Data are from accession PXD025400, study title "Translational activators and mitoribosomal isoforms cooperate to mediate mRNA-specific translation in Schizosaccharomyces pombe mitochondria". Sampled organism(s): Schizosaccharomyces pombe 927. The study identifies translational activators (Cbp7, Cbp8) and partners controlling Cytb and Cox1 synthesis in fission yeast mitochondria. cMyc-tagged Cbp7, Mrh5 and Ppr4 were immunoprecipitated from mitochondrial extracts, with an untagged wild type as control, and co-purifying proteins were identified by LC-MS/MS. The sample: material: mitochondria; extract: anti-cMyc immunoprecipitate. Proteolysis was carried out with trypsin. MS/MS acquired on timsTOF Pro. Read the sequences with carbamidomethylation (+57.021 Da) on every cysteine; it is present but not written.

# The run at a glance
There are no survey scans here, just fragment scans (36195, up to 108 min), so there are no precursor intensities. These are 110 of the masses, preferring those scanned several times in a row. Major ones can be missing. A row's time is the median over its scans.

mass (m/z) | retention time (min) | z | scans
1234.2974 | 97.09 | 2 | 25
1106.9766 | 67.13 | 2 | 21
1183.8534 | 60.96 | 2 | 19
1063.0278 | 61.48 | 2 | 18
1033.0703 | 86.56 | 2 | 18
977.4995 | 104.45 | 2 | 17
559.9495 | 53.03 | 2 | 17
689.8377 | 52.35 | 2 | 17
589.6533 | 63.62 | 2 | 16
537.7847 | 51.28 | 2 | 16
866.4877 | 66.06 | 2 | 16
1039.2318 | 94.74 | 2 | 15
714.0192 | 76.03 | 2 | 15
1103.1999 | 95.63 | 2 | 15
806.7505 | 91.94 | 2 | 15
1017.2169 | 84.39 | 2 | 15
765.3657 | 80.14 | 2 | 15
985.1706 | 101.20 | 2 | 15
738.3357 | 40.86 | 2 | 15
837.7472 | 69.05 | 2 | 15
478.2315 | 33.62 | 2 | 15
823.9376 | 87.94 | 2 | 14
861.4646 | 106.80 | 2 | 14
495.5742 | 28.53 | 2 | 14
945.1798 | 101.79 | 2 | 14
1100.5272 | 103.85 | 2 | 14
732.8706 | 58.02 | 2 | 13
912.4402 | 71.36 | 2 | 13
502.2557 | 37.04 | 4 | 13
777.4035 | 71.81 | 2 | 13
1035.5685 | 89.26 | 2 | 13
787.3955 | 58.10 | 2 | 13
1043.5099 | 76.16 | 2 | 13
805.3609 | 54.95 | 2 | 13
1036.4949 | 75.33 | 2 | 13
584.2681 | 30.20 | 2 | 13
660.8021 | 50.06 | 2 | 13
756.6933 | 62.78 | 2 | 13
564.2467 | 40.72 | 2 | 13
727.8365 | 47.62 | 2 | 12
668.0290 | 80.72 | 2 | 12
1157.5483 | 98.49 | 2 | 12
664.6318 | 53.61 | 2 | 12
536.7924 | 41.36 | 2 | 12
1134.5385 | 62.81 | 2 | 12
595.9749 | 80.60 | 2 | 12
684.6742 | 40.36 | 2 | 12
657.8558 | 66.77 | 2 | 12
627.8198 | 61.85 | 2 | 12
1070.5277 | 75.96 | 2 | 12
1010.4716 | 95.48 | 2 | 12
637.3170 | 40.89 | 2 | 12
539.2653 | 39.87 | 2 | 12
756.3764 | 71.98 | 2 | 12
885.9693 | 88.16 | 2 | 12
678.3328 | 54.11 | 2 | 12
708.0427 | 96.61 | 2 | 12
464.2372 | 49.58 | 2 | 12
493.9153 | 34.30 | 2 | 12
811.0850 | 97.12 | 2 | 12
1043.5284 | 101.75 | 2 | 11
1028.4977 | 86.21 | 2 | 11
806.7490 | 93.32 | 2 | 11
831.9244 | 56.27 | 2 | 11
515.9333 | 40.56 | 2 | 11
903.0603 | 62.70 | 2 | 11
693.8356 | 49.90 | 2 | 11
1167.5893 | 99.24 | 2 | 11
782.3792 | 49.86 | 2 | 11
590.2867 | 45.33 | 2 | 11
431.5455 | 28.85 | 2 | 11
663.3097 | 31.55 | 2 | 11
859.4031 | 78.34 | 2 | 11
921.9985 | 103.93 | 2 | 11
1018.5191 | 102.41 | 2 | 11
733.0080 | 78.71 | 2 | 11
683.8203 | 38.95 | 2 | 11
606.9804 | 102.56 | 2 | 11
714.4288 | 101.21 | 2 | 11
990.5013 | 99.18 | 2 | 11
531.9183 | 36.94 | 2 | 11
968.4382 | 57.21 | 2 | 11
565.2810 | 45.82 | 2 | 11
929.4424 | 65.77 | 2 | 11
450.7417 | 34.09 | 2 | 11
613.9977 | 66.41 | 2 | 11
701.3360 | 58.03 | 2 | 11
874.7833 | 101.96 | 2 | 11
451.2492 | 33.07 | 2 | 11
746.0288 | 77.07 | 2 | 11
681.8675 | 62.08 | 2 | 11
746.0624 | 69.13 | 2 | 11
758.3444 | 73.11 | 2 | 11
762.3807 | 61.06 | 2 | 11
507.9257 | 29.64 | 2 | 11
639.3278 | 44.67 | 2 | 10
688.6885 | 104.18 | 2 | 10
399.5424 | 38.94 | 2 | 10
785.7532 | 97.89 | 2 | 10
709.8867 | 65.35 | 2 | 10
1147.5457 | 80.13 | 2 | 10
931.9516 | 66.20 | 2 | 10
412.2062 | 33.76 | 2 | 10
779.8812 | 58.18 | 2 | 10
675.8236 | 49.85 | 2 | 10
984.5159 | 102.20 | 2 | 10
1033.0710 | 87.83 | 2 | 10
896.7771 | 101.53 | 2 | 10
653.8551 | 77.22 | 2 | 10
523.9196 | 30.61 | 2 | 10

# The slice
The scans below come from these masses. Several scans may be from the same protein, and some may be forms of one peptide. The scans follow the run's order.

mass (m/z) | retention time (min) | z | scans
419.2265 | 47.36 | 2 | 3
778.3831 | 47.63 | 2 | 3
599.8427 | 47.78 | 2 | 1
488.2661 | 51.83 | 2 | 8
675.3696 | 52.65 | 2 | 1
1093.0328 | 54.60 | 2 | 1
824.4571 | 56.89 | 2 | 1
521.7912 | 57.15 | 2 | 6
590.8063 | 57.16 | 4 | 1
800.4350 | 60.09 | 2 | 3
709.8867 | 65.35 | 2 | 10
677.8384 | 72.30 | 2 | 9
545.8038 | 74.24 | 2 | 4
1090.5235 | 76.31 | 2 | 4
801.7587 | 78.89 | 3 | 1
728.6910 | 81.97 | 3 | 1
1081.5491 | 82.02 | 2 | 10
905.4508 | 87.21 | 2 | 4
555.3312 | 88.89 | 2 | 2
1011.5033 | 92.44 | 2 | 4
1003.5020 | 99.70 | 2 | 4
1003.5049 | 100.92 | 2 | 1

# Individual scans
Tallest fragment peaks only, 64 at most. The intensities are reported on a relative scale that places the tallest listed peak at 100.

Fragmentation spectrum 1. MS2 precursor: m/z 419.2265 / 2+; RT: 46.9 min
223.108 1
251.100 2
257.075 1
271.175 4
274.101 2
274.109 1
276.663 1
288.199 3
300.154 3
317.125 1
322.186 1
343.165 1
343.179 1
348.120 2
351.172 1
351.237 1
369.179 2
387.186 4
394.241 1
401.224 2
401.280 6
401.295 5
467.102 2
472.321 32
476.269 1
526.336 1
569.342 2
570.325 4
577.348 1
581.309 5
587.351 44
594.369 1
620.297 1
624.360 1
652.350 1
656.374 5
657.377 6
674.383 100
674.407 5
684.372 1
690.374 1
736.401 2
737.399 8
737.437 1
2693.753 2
Identified fragments: 223.108 is a2 | 251.100 is b2 | 271.175 is y2-NH3 | 274.101 is internal SDA | 288.199 is y2 | 300.154 is internal DAL | 348.120 is b3-H2O | 387.186 is internal SDAL | 401.280 is y3 | 472.321 is y4 | 569.342 is y5-H2O | 570.325 is y5-NH3 | 587.351 is y5 | 656.374 is y6-H2O | 674.383 is y6
Plausible peptides:
1) YSDALLR [confident]
Protein: Sulfide:quinone oxidoreductase, mitochondrial (hmt2, O94284)

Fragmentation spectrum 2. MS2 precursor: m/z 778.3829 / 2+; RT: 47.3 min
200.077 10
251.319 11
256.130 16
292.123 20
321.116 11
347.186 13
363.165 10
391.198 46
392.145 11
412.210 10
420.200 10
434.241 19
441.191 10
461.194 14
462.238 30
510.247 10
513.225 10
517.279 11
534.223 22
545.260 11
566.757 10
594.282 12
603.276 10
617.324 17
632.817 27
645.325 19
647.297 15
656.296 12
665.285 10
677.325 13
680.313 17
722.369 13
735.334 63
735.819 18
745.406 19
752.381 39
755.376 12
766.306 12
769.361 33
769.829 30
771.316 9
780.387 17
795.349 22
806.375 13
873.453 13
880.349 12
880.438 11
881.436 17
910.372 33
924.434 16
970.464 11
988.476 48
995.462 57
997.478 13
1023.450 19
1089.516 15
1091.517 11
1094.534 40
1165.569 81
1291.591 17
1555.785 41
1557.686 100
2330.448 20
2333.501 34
Identified fragments: 391.198 is b4 | 434.241 is a5 | 462.238 is b5 | 632.817 is y12(2+) | 752.381 is y7 | 880.438 is y8 | 995.462 is y9 | 1094.534 is y10 | 1165.569 is y11 | 1291.591 is b13-NH3
Plausible peptides:
1) SGFVAVDQSTTQSTK [probable]
Protein: Sulfide:quinone oxidoreductase, mitochondrial (hmt2, O94284)
Probably mixed in: SPAYDLDDSTETSR/2 at m/z 778.84, with 256.130 is b3 | 534.223 is b5 | 795.349 is y7 | 910.372 is y8

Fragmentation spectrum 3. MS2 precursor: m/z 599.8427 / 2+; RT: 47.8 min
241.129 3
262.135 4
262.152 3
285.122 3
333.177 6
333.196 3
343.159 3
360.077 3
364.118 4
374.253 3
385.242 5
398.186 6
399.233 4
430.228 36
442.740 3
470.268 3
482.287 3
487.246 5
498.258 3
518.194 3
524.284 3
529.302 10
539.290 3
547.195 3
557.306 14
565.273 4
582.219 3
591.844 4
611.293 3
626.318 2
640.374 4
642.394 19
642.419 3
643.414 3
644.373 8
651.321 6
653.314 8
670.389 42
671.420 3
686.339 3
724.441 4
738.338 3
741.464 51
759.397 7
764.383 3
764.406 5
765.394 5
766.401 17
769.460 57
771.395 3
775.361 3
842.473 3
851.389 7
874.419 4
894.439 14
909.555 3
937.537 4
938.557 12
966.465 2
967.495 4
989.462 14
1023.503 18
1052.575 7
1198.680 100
Identified fragments: 262.135 is y2 | 333.177 is y3 | 385.242 is internal LASL | 399.233 is b3 | 430.228 is y4 | 470.268 is b4 | 529.302 is y5 | 539.290 is b5-H2O | 557.306 is b5 | 642.394 is y6 | 670.389 is b6 | 741.464 is a7 | 769.460 is b7 | 909.555 is a9 | 937.537 is b9 | 1052.575 is b10 | 1198.680 is parent
Plausible peptides:
1) RELASLVPADK [confident]
Protein: Sulfide:quinone oxidoreductase, mitochondrial (hmt2, O94284)

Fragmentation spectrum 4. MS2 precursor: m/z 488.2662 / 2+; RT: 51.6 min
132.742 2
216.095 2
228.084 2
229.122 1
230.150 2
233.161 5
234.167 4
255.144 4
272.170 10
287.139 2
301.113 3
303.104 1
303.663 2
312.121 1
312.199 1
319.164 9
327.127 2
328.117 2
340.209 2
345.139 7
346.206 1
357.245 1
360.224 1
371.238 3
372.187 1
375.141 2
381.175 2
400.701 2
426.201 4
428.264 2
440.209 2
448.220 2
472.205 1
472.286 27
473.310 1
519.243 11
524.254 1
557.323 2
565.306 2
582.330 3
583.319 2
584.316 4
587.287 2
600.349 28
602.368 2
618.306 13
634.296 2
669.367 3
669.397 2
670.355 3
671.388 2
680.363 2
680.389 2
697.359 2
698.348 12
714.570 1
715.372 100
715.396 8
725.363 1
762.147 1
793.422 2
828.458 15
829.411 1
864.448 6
Identified fragments: 233.161 is a2 | 255.144 is y2-NH3 | 272.170 is y2 | 327.127 is internal DQT-H2O | 345.139 is internal DQT | 371.238 is y3 | 472.286 is y4 | 582.330 is y5-H2O | 583.319 is y5-NH3 | 587.287 is b5-H2O | 600.349 is y5 | 697.359 is y6-H2O | 698.348 is y6-NH3 | 715.372 is y6 | 828.458 is y7
Plausible peptides:
1) FLDQTVPR [confident]
Protein: Sulfide:quinone oxidoreductase, mitochondrial (hmt2, O94284)

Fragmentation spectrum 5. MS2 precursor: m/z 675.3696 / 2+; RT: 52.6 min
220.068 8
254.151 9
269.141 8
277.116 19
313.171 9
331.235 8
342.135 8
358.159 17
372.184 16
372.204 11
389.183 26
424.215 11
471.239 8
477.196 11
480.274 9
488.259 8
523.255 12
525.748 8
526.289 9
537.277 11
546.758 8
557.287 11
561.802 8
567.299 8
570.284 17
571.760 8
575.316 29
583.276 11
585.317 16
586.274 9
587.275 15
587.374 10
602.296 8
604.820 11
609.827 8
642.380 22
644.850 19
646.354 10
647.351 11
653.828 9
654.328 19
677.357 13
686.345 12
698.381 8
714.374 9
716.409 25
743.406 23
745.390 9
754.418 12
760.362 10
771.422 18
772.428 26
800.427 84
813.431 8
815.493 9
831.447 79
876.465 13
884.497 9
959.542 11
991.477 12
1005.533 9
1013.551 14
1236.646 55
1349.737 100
Identified fragments: 358.159 is internal DEL | 480.274 is y8(2+) | 488.259 is b8(2+) | 561.802 is y9(2+) | 587.374 is y5 | 609.827 is y10-H2O(2+) | 716.409 is y6 | 813.431 is y7-H2O | 831.447 is y7 | 959.542 is y8 | 1236.646 is y10 | 1349.737 is parent
Plausible peptides:
1) INYKDELVEVK [confident]
Protein: Sulfide:quinone oxidoreductase, mitochondrial (hmt2, O94284)

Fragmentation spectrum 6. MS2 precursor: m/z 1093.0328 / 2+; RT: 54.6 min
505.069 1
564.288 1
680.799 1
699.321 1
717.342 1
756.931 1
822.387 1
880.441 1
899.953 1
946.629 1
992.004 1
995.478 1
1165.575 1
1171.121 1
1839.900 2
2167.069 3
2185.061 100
Against scan 2, this peptide measures about 629.30 Da heavier. Recurring here: scan 2's y8, y9 and y11.
Identified fragments: 564.288 is y5 | 699.321 is b7-H2O | 717.342 is b7 | 880.441 is y8 | 899.953 is y17(2+) | 992.004 is y19(2+) | 995.478 is y9 | 1165.575 is y11 | 2185.061 is parent
Plausible peptides:
1) SDLADKSGFVAVDQSTTQSTK [probable]
Protein: Sulfide:quinone oxidoreductase, mitochondrial (hmt2, O94284)

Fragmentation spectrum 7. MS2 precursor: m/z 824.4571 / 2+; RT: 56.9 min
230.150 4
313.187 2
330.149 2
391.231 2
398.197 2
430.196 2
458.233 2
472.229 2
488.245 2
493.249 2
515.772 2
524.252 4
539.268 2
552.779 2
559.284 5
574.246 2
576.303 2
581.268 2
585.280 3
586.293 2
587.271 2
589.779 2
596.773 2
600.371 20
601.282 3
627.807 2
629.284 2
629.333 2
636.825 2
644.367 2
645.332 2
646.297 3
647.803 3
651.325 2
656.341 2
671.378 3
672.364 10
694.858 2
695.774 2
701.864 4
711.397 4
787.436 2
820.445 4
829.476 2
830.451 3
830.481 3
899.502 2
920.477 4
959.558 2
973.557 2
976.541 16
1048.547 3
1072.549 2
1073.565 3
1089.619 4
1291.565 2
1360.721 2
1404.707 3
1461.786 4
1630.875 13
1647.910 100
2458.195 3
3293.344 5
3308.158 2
Identified fragments: 230.150 is b2 | 488.245 is b5 | 515.772 is b10-H2O(2+) | 559.284 is b6 | 600.371 is y6 | 636.825 is b13-NH3(2+) | 644.367 is a7 | 645.332 is b13(2+) | 672.364 is b7 | 694.858 is b14(2+) | 711.397 is y7-NH3 | 829.476 is y8 | 920.477 is b9 | 976.541 is y9 | 1048.547 is b10 | 1089.619 is y10 | 1647.910 is parent
Plausible peptides:
1) TKSGNAIFTQPSGVLK [confident]
Protein: Sulfide:quinone oxidoreductase, mitochondrial (hmt2, O94284)

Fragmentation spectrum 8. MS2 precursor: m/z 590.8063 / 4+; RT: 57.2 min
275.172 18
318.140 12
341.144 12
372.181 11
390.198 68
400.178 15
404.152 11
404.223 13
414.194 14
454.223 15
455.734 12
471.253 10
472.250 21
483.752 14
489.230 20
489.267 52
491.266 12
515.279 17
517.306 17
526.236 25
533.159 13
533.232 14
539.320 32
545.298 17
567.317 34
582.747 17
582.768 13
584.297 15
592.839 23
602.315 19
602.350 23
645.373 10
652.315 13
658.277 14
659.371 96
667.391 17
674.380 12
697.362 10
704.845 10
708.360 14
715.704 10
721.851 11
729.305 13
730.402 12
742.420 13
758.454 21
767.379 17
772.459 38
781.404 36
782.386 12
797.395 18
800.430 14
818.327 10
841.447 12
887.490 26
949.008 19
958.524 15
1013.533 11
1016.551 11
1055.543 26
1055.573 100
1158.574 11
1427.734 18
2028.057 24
Identified fragments: 275.172 is y3 | 390.198 is y4 | 471.253 is y5-H2O | 489.267 is y5 | 567.317 is internal PGEIGI | 602.350 is y6 | 659.371 is y7 | 721.851 is b14-NH3(2+) | 772.459 is y8 | 800.430 is y16(2+) | 958.524 is y10 | 1055.573 is y11 | 2028.057 is y20
Plausible peptides:
1) FANDQGKDTSLKPGEIGIVDGAK [probable]
Protein: Sulfide:quinone oxidoreductase, mitochondrial (hmt2, O94284)

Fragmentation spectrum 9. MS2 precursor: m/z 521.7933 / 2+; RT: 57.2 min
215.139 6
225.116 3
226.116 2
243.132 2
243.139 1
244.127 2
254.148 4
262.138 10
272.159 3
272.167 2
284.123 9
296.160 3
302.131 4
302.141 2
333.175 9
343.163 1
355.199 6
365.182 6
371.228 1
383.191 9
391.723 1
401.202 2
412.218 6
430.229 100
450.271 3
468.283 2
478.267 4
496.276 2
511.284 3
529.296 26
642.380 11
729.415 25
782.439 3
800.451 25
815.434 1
Relative to scan 3, this peptide measures about 156.10 Da lighter. Shared peaks include that scan's y2, y3, y4, y5 and y6. Moved by the same mass: that scan's b3 to 243.132 (b2 here), b5 to 401.202 (b4 here).
Identified fragments: 215.139 is a2 | 243.132 is b2 | 244.127 is y2-H2O | 254.148 is internal LAS-H2O | 262.138 is y2 | 272.159 is internal LAS | 284.123 is internal PAD | 296.160 is b3-H2O | 333.175 is y3 | 371.228 is internal ASLV | 383.191 is b4-H2O | 391.723 is y8-H2O(2+) | 401.202 is b4 | 412.218 is y4-H2O | 430.229 is y4 | 496.276 is b5-H2O | 511.284 is y5-H2O | 529.296 is y5 | 642.380 is y6 | 729.415 is y7 | 782.439 is y8-H2O | 800.451 is y8
Plausible peptides:
1) ELASLVPADK [confident]
Protein: Sulfide:quinone oxidoreductase, mitochondrial (hmt2, O94284)

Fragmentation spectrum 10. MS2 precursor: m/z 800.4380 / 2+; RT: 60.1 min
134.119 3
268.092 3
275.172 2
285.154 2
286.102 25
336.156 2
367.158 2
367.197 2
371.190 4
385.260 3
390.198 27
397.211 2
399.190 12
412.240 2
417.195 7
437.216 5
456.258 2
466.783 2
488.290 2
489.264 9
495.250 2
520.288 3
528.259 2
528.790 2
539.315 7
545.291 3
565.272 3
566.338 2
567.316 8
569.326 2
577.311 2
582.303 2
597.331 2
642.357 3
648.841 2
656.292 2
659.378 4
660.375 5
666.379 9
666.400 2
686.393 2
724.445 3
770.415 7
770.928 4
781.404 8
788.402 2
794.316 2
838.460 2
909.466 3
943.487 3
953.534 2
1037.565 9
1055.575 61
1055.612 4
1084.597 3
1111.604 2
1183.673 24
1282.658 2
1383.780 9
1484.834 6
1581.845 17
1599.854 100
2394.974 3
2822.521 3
Compared with scan 8, the neutral mass is about 760.33 Da lighter. Recurring here: scan 8's y3, y4, y5, y7 and y11.
Identified fragments: 275.172 is y3 | 286.102 is b3-H2O | 390.198 is y4 | 397.211 is internal PGEI | 399.190 is b4-H2O | 417.195 is b4 | 489.264 is y5 | 528.259 is b5-NH3 | 545.291 is b5 | 567.316 is internal PGEIGI | 597.331 is b12-NH3(2+) | 642.357 is b6 | 659.378 is y7 | 1037.565 is y11-H2O | 1055.575 is y11 | 1111.604 is b11 | 1183.673 is y12 | 1383.780 is y14 | 1484.834 is y15 | 1599.854 is parent
Plausible peptides:
1) DTSLKPGEIGIVDGAK [confident]
Protein: Sulfide:quinone oxidoreductase, mitochondrial (hmt2, O94284)

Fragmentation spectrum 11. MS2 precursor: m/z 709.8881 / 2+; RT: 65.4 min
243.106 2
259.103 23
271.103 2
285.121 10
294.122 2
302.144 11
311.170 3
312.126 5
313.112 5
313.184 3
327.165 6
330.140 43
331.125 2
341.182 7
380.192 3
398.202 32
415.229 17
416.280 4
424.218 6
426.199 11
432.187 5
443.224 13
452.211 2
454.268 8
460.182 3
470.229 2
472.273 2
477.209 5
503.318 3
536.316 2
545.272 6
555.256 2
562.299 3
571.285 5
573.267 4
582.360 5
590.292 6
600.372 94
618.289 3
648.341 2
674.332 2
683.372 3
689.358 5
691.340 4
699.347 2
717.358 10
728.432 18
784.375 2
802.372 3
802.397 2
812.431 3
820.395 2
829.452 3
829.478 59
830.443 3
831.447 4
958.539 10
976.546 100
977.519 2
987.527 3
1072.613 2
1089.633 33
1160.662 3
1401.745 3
Against scan 7, the neutral mass is about 229.14 Da lighter. Shared peaks include that scan's y6, y8, y9 and y10. Shifted by that mass: scan 7's b5 to 259.103 (b3 here), b6 to 330.140 (b4 here), b7 to 443.224 (b5 here), b9 to 691.340 (b7 here).
Identified fragments: 259.103 is b3 | 302.144 is a4 | 312.126 is b4-H2O | 313.112 is b4-NH3 | 327.165 is internal TQP | 330.140 is b4 | 341.182 is internal PSGV | 415.229 is a5 | 426.199 is b5-NH3 | 443.224 is b5 | 454.268 is internal PSGVL | 503.318 is y5 | 536.316 is y10-H2O(2+) | 562.299 is a6 | 573.267 is b6-NH3 | 582.360 is y6-H2O | 590.292 is b6 | 600.372 is y6 | 691.340 is b7 | 728.432 is y7 | 802.372 is b8-NH3 | 829.478 is y8 | 958.539 is y9-H2O | 976.546 is y9 | 1072.613 is y10-NH3 | 1089.633 is y10 | 1160.662 is y11
Plausible peptides:
1) SGNAIFTQPSGVLK [confident]
Protein: Sulfide:quinone oxidoreductase, mitochondrial (hmt2, O94284)

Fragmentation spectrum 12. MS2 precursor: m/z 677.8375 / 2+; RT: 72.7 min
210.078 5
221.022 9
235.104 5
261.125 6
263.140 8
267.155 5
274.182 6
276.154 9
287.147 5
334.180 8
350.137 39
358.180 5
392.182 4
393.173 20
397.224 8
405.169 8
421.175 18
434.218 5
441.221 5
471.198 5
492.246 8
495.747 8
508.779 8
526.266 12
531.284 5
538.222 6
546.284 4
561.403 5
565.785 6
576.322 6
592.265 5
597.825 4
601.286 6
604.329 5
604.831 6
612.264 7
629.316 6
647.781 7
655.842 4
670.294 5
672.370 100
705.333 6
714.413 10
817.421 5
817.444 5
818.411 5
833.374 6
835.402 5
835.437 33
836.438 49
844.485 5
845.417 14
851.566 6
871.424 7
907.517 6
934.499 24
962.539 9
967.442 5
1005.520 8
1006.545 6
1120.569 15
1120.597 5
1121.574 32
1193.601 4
Identified fragments: 235.104 is b2 | 276.154 is y2 | 350.137 is b3 | 397.224 is internal PWI | 421.175 is b4 | 526.266 is internal PWIE | 672.370 is y5 | 817.421 is y6-H2O | 818.411 is y6-NH3 | 835.437 is y6 | 934.499 is y7 | 1120.569 is y9
Plausible peptides:
1) YADAVYPWIEK [confident]
Protein: Sulfide:quinone oxidoreductase, mitochondrial (hmt2, O94284)

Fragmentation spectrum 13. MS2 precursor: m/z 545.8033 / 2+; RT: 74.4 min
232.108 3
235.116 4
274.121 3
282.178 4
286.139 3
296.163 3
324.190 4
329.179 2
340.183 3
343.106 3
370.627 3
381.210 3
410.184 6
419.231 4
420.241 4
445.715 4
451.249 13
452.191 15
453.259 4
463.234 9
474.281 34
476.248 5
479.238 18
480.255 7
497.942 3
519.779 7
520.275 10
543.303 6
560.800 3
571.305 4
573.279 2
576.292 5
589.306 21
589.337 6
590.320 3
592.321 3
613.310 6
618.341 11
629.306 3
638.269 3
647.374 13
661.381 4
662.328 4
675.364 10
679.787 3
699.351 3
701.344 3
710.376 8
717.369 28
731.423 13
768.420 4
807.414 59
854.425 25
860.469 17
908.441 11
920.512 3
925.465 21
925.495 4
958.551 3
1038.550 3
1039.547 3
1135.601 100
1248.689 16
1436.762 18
Identified fragments: 329.179 is y3 | 476.248 is y4 | 613.310 is y5 | 807.414 is y7 | 920.512 is y8 | 958.551 is b9
Plausible peptides:
1) GLIPPHFPVN [probable]
Protein: Sulfide:quinone oxidoreductase, mitochondrial (hmt2, O94284)

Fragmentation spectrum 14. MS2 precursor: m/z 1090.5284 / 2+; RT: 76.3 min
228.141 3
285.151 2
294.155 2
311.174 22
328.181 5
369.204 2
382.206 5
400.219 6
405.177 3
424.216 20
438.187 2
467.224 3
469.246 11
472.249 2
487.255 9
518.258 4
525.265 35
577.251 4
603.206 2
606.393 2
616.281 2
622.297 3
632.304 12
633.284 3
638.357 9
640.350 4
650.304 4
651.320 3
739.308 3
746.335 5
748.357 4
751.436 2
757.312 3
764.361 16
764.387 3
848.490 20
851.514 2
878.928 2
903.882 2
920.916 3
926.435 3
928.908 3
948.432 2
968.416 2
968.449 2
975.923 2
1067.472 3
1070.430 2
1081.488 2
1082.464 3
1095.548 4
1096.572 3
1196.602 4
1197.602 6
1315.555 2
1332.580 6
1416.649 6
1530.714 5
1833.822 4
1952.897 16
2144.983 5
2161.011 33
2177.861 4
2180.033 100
Identified fragments: 311.174 is b3-H2O | 382.206 is b4-H2O | 400.219 is b4 | 424.216 is y4 | 469.246 is b5-H2O | 487.255 is b5 | 525.265 is y5 | 632.304 is b6-H2O | 633.284 is b6-NH3 | 638.357 is y6 | 650.304 is b6 | 746.335 is b7-H2O | 751.436 is y7 | 764.361 is b7 | 848.490 is y8 | 926.435 is y17(2+) | 968.449 is y18-NH3(2+) | 1067.472 is b10-H2O | 1095.548 is y10 | 1196.602 is y11 | 1530.714 is y14 | 1833.822 is y17-H2O | 1952.897 is y18 | 2180.033 is parent
Plausible peptides:
1) NLTASYNGYTSCPLLTGYGK [confident]
Protein: Sulfide:quinone oxidoreductase, mitochondrial (hmt2, O94284)

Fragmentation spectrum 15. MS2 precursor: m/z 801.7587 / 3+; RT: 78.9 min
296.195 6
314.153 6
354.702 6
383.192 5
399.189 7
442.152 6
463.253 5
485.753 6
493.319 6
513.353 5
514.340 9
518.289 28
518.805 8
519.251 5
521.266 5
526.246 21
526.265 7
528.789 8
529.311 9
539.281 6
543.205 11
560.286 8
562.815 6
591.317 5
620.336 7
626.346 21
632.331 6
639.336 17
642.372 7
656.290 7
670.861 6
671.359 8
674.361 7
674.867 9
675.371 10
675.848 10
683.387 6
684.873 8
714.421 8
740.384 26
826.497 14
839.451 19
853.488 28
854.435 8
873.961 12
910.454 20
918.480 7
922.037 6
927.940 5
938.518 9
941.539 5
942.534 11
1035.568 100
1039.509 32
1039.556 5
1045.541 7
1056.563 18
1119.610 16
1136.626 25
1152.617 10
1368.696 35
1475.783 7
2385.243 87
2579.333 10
Identified fragments: 296.195 is internal PVV | 518.289 is y9(2+) | 526.246 is y4 | 528.789 is b10(2+) | 639.336 is y5 | 642.372 is b6 | 674.361 is y12(2+) | 674.867 is y12(2+) iso1 | 675.371 is y12(2+) iso2 | 675.848 is b13-H2O(2+) | 740.384 is y6 | 826.497 is b8 | 839.451 is y7 | 873.961 is b17-H2O(2+) | 938.518 is y8 | 941.539 is b9 | 1035.568 is y9 | 1056.563 is b10 | 1119.610 is y10-NH3 | 1136.626 is y10 | 1368.696 is b13
Plausible peptides:
1) IKGLTEALDDPNTPVVTIYSEK [confident]
Protein: Sulfide:quinone oxidoreductase, mitochondrial (hmt2, O94284)

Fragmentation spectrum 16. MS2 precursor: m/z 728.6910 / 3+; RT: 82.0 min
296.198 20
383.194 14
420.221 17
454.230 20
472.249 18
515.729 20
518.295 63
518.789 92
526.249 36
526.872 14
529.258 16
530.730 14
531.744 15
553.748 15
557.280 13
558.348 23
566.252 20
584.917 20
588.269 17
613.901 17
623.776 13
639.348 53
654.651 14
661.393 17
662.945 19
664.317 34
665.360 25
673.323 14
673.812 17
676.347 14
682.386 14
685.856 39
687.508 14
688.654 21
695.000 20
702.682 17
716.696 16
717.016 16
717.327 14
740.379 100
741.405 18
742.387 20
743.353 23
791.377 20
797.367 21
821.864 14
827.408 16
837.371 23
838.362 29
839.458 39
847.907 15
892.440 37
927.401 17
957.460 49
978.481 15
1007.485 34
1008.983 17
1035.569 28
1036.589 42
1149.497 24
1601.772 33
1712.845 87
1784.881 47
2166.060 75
Identified fragments: 296.198 is internal PVV | 383.194 is b4-H2O | 420.221 is y7(2+) | 454.230 is b5-H2O | 472.249 is b5 | 518.295 is y9(2+) | 526.249 is y4 | 665.360 is y12-H2O(2+) | 740.379 is y6 | 791.377 is y14-H2O(2+) | 837.371 is b8 | 839.458 is y7 | 847.907 is y15-H2O(2+) | 892.440 is y16(2+) | 1007.485 is y18(2+) | 1035.569 is y9 | 1149.497 is b11 | 1712.845 is y15
Plausible peptides:
1) GLTEALDDPNTPVVTIYSEK with a sodium ion in place of a proton (+21.982 Da) (unlocalised) [possible]
Protein: Sulfide:quinone oxidoreductase, mitochondrial (hmt2, O94284), if the peptide is right

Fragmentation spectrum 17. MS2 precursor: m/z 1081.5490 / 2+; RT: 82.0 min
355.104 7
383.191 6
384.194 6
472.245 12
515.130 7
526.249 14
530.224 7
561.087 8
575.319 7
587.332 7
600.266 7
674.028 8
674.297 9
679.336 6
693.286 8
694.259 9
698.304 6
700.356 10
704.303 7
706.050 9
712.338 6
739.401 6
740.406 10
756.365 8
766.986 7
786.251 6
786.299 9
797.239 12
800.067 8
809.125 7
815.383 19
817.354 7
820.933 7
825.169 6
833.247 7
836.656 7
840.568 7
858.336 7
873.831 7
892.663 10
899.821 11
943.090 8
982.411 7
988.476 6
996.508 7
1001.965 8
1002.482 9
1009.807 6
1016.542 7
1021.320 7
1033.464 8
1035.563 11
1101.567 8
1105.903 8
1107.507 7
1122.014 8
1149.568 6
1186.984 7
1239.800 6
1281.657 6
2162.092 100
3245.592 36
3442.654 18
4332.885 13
Compared with scan 15, the neutral mass is about 241.17 Da lighter. Shared peaks include scan 15's y4 and y9. Moved by the same mass: that scan's b9 to 700.356 (b7 here), b10 to 815.383 (b8 here).
Identified fragments: 383.191 is b4-H2O | 472.245 is b5 | 526.249 is y4 | 700.356 is b7 | 815.383 is b8 | 996.508 is y18(2+) | 1035.563 is y9 | 2162.092 is parent
Plausible peptides:
1) GLTEALDDPNTPVVTIYSEK [probable]
Protein: Sulfide:quinone oxidoreductase, mitochondrial (hmt2, O94284)

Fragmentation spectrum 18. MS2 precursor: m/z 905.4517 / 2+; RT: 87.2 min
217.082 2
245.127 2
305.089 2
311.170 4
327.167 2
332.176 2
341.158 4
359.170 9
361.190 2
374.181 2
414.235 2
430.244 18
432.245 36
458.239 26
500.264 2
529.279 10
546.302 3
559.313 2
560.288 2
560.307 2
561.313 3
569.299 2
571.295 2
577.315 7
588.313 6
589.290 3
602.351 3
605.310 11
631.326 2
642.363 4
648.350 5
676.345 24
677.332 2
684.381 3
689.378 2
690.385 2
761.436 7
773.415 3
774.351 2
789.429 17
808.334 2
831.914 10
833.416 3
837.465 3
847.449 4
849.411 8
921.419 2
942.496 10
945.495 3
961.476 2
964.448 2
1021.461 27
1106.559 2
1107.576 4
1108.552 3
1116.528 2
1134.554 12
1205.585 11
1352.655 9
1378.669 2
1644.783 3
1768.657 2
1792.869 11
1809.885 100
Identified fragments: 245.127 is b2 | 305.089 is internal CSG | 311.170 is internal PNV | 341.158 is b3-H2O | 359.170 is b3 | 414.235 is y4-H2O | 430.244 is a4 | 432.245 is y4 | 458.239 is b4 | 529.279 is internal PNVFA | 577.315 is a5 | 602.351 is y6 | 605.310 is b5 | 642.363 is internal PNVFAI | 648.350 is a6 | 676.345 is b6 | 689.378 is y7 | 761.436 is a7 | 789.429 is b7 | 831.914 is y16(2+) | 849.411 is y8 | 961.476 is b9 | 964.448 is y9 | 1021.461 is y10 | 1116.528 is y11-H2O | 1134.554 is y11 | 1205.585 is y12 | 1352.655 is y13 | 1378.669 is b13 | 1644.783 is y16-H2O | 1809.885 is parent
Plausible peptides:
1) FPNVFAIGDCSGLPTSK [confident]
Protein: Sulfide:quinone oxidoreductase, mitochondrial (hmt2, O94284)

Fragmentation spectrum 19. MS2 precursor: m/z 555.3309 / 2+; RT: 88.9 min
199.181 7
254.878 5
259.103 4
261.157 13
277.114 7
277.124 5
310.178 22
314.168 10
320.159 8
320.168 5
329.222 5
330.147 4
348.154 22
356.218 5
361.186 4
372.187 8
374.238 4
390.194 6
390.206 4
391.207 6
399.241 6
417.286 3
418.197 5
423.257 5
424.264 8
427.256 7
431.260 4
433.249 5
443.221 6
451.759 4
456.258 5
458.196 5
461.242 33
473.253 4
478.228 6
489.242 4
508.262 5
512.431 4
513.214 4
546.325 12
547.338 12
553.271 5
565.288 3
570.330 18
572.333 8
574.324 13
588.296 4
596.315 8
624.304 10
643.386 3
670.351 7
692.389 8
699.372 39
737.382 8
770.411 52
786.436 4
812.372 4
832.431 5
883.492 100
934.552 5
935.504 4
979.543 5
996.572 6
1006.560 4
Identified fragments: 199.181 is a2 | 310.178 is y2 | 330.147 is internal AEF-H2O | 348.154 is internal AEF | 390.206 is internal EFL | 423.257 is y3 | 427.256 is internal ILAE | 433.249 is y7-H2O(2+) | 461.242 is internal LAEF | 546.325 is parent-H2O(2+) | 570.330 is y4 | 699.372 is y5 | 770.411 is y6 | 883.492 is y7 | 979.543 is y8-NH3 | 996.572 is y8
Plausible peptides:
1) LILAEFLYK [confident]
Protein: Sulfide:quinone oxidoreductase, mitochondrial (hmt2, O94284)

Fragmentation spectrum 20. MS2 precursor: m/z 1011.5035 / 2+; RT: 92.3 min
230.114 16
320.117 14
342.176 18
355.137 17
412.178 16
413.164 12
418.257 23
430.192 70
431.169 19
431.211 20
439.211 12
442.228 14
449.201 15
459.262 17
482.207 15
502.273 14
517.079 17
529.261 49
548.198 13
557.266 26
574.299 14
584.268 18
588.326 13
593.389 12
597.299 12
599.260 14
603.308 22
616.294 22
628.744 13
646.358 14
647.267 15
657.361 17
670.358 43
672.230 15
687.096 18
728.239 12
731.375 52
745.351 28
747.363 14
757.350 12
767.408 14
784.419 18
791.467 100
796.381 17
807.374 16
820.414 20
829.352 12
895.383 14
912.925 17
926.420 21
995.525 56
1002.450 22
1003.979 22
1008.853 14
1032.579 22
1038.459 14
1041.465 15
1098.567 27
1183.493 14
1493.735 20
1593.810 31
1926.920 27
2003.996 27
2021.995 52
Identified fragments: 412.178 is b4-H2O | 413.164 is b4-NH3 | 430.192 is b4 | 442.228 is internal NIDV | 449.201 is internal DVSF | 459.262 is internal PTLF | 529.261 is b5 | 599.260 is b6-NH3 | 616.294 is b6 | 745.351 is b7-H2O | 747.363 is y13(2+) | 791.467 is y7 | 926.420 is b8 | 995.525 is y9 | 1032.579 is y10-CH4SO | 1493.735 is y13 | 2021.995 is parent
Plausible peptides:
1) SNIDVSFYTGM[+15.9949]PTLFSVK [probable]
Protein: Sulfide:quinone oxidoreductase, mitochondrial (hmt2, O94284)

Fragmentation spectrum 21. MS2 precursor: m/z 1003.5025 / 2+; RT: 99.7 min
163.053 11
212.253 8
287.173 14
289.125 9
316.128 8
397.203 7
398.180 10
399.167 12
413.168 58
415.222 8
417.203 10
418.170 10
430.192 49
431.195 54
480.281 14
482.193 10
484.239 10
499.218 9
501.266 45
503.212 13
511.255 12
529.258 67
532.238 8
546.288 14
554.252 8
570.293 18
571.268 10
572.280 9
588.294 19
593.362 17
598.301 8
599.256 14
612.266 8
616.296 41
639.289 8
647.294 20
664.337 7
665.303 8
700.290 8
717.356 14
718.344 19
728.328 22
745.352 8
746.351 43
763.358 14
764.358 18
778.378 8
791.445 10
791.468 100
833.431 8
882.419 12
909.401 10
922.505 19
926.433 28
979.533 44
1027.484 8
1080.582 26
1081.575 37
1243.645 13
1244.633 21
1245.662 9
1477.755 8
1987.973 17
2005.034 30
Compared with scan 20, the neutral mass is about 16.00 Da lighter. Recurring here: that scan's b4, b5, b6, b8 and y7. Moved by the same mass: scan 20's y9 to 979.533, y13 to 1477.755.
Identified fragments: 287.173 is a3 | 413.168 is b4-NH3 | 415.222 is internal IDVS | 430.192 is b4 | 480.281 is y4 | 499.218 is internal SFYT | 501.266 is a5 | 511.255 is b5-H2O | 529.258 is b5 | 593.362 is y5 | 599.256 is b6-NH3 | 616.296 is b6 | 745.352 is b7-H2O | 763.358 is b7 | 791.468 is y7 | 909.401 is b8-NH3 | 922.505 is y8 | 926.433 is b8 | 979.533 is y9 | 1027.484 is b9 | 1080.582 is y10 | 1243.645 is y11 | 1477.755 is y13
Plausible peptides:
1) SNIDVSFYTGMPTLFSVK [confident]
Protein: Sulfide:quinone oxidoreductase, mitochondrial (hmt2, O94284)

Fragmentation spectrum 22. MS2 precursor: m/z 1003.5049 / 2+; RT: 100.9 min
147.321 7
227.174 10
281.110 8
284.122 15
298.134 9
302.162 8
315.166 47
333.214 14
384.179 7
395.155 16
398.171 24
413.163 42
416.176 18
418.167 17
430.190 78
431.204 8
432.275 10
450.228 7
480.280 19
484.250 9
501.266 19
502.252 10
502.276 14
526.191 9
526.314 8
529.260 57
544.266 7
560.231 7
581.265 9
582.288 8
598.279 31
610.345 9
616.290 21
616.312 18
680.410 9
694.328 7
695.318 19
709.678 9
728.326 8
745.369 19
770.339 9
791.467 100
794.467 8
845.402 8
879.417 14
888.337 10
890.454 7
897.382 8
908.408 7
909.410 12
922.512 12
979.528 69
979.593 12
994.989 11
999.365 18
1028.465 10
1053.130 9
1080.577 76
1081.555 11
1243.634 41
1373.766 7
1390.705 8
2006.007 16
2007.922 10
Same precursor as scan 21. Shared peaks include that scan's b5, b6, y4, y7, y8, y9, y10 and y11.
Identified fragments: 298.134 is b3-NH3 | 315.166 is b3 | 333.214 is y3 | 398.171 is internal SFY | 413.163 is b4-NH3 | 430.190 is b4 | 480.280 is y4 | 501.266 is a5 | 529.260 is b5 | 598.279 is b6-H2O | 616.290 is b6 | 791.467 is y7 | 908.408 is b8-H2O | 909.410 is b8-NH3 | 922.512 is y8 | 979.528 is y9 | 994.989 is parent-NH3(2+) | 1080.577 is y10 | 1243.634 is y11 | 1390.705 is y12
Plausible peptides:
1) SNIDVSFYTGMPTLFSVK [confident]
Protein: Sulfide:quinone oxidoreductase, mitochondrial (hmt2, O94284)

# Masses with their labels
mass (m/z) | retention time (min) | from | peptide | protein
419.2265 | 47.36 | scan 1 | YSDALLR | hmt2
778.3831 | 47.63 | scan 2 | SGFVAVDQSTTQSTK | hmt2
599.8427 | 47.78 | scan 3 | RELASLVPADK | hmt2
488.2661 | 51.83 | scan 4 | FLDQTVPR | hmt2
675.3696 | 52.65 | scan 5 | INYKDELVEVK | hmt2
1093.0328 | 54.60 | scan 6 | SDLADKSGFVAVDQSTTQSTK | hmt2
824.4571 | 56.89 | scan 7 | TKSGNAIFTQPSGVLK | hmt2
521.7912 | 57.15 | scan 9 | ELASLVPADK | hmt2
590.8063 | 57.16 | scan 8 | FANDQGKDTSLKPGEIGIVDGAK | hmt2
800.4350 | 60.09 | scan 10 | DTSLKPGEIGIVDGAK | hmt2
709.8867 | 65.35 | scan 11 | SGNAIFTQPSGVLK | hmt2
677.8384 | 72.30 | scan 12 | YADAVYPWIEK | hmt2
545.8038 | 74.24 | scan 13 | GLIPPHFPVN | hmt2
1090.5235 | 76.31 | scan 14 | NLTASYNGYTSCPLLTGYGK | hmt2
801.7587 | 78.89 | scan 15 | IKGLTEALDDPNTPVVTIYSEK | hmt2
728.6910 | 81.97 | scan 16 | GLTEALDDPNTPVVTIYSEK plus a sodium ion in place of a proton (+21.982 Da), site not determined (only a guess) | hmt2, if the peptide is right
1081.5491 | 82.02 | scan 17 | GLTEALDDPNTPVVTIYSEK | hmt2
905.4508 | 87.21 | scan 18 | FPNVFAIGDCSGLPTSK | hmt2
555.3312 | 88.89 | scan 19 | LILAEFLYK | hmt2
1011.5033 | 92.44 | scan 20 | SNIDVSFYTGM[+15.9949]PTLFSVK | hmt2
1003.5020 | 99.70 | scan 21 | SNIDVSFYTGMPTLFSVK | hmt2
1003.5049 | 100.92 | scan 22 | SNIDVSFYTGMPTLFSVK | hmt2

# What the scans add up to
- Scans 1, 2, 3, 4, 5, 6, 7, 8, 9, 10, 11, 12, 13, 14, 15, 17, 18, 19, 20, 21 and 22: 19 peptides of Sulfide:quinone oxidoreductase, mitochondrial (hmt2, O94284). These scans cover residues 56-78, 101-111, 155-203, 226-243, 245-251, 262-272, 311-348, 372-400, 413-420 and 450-459 of its 459 residues. Scan 16 may belong here too.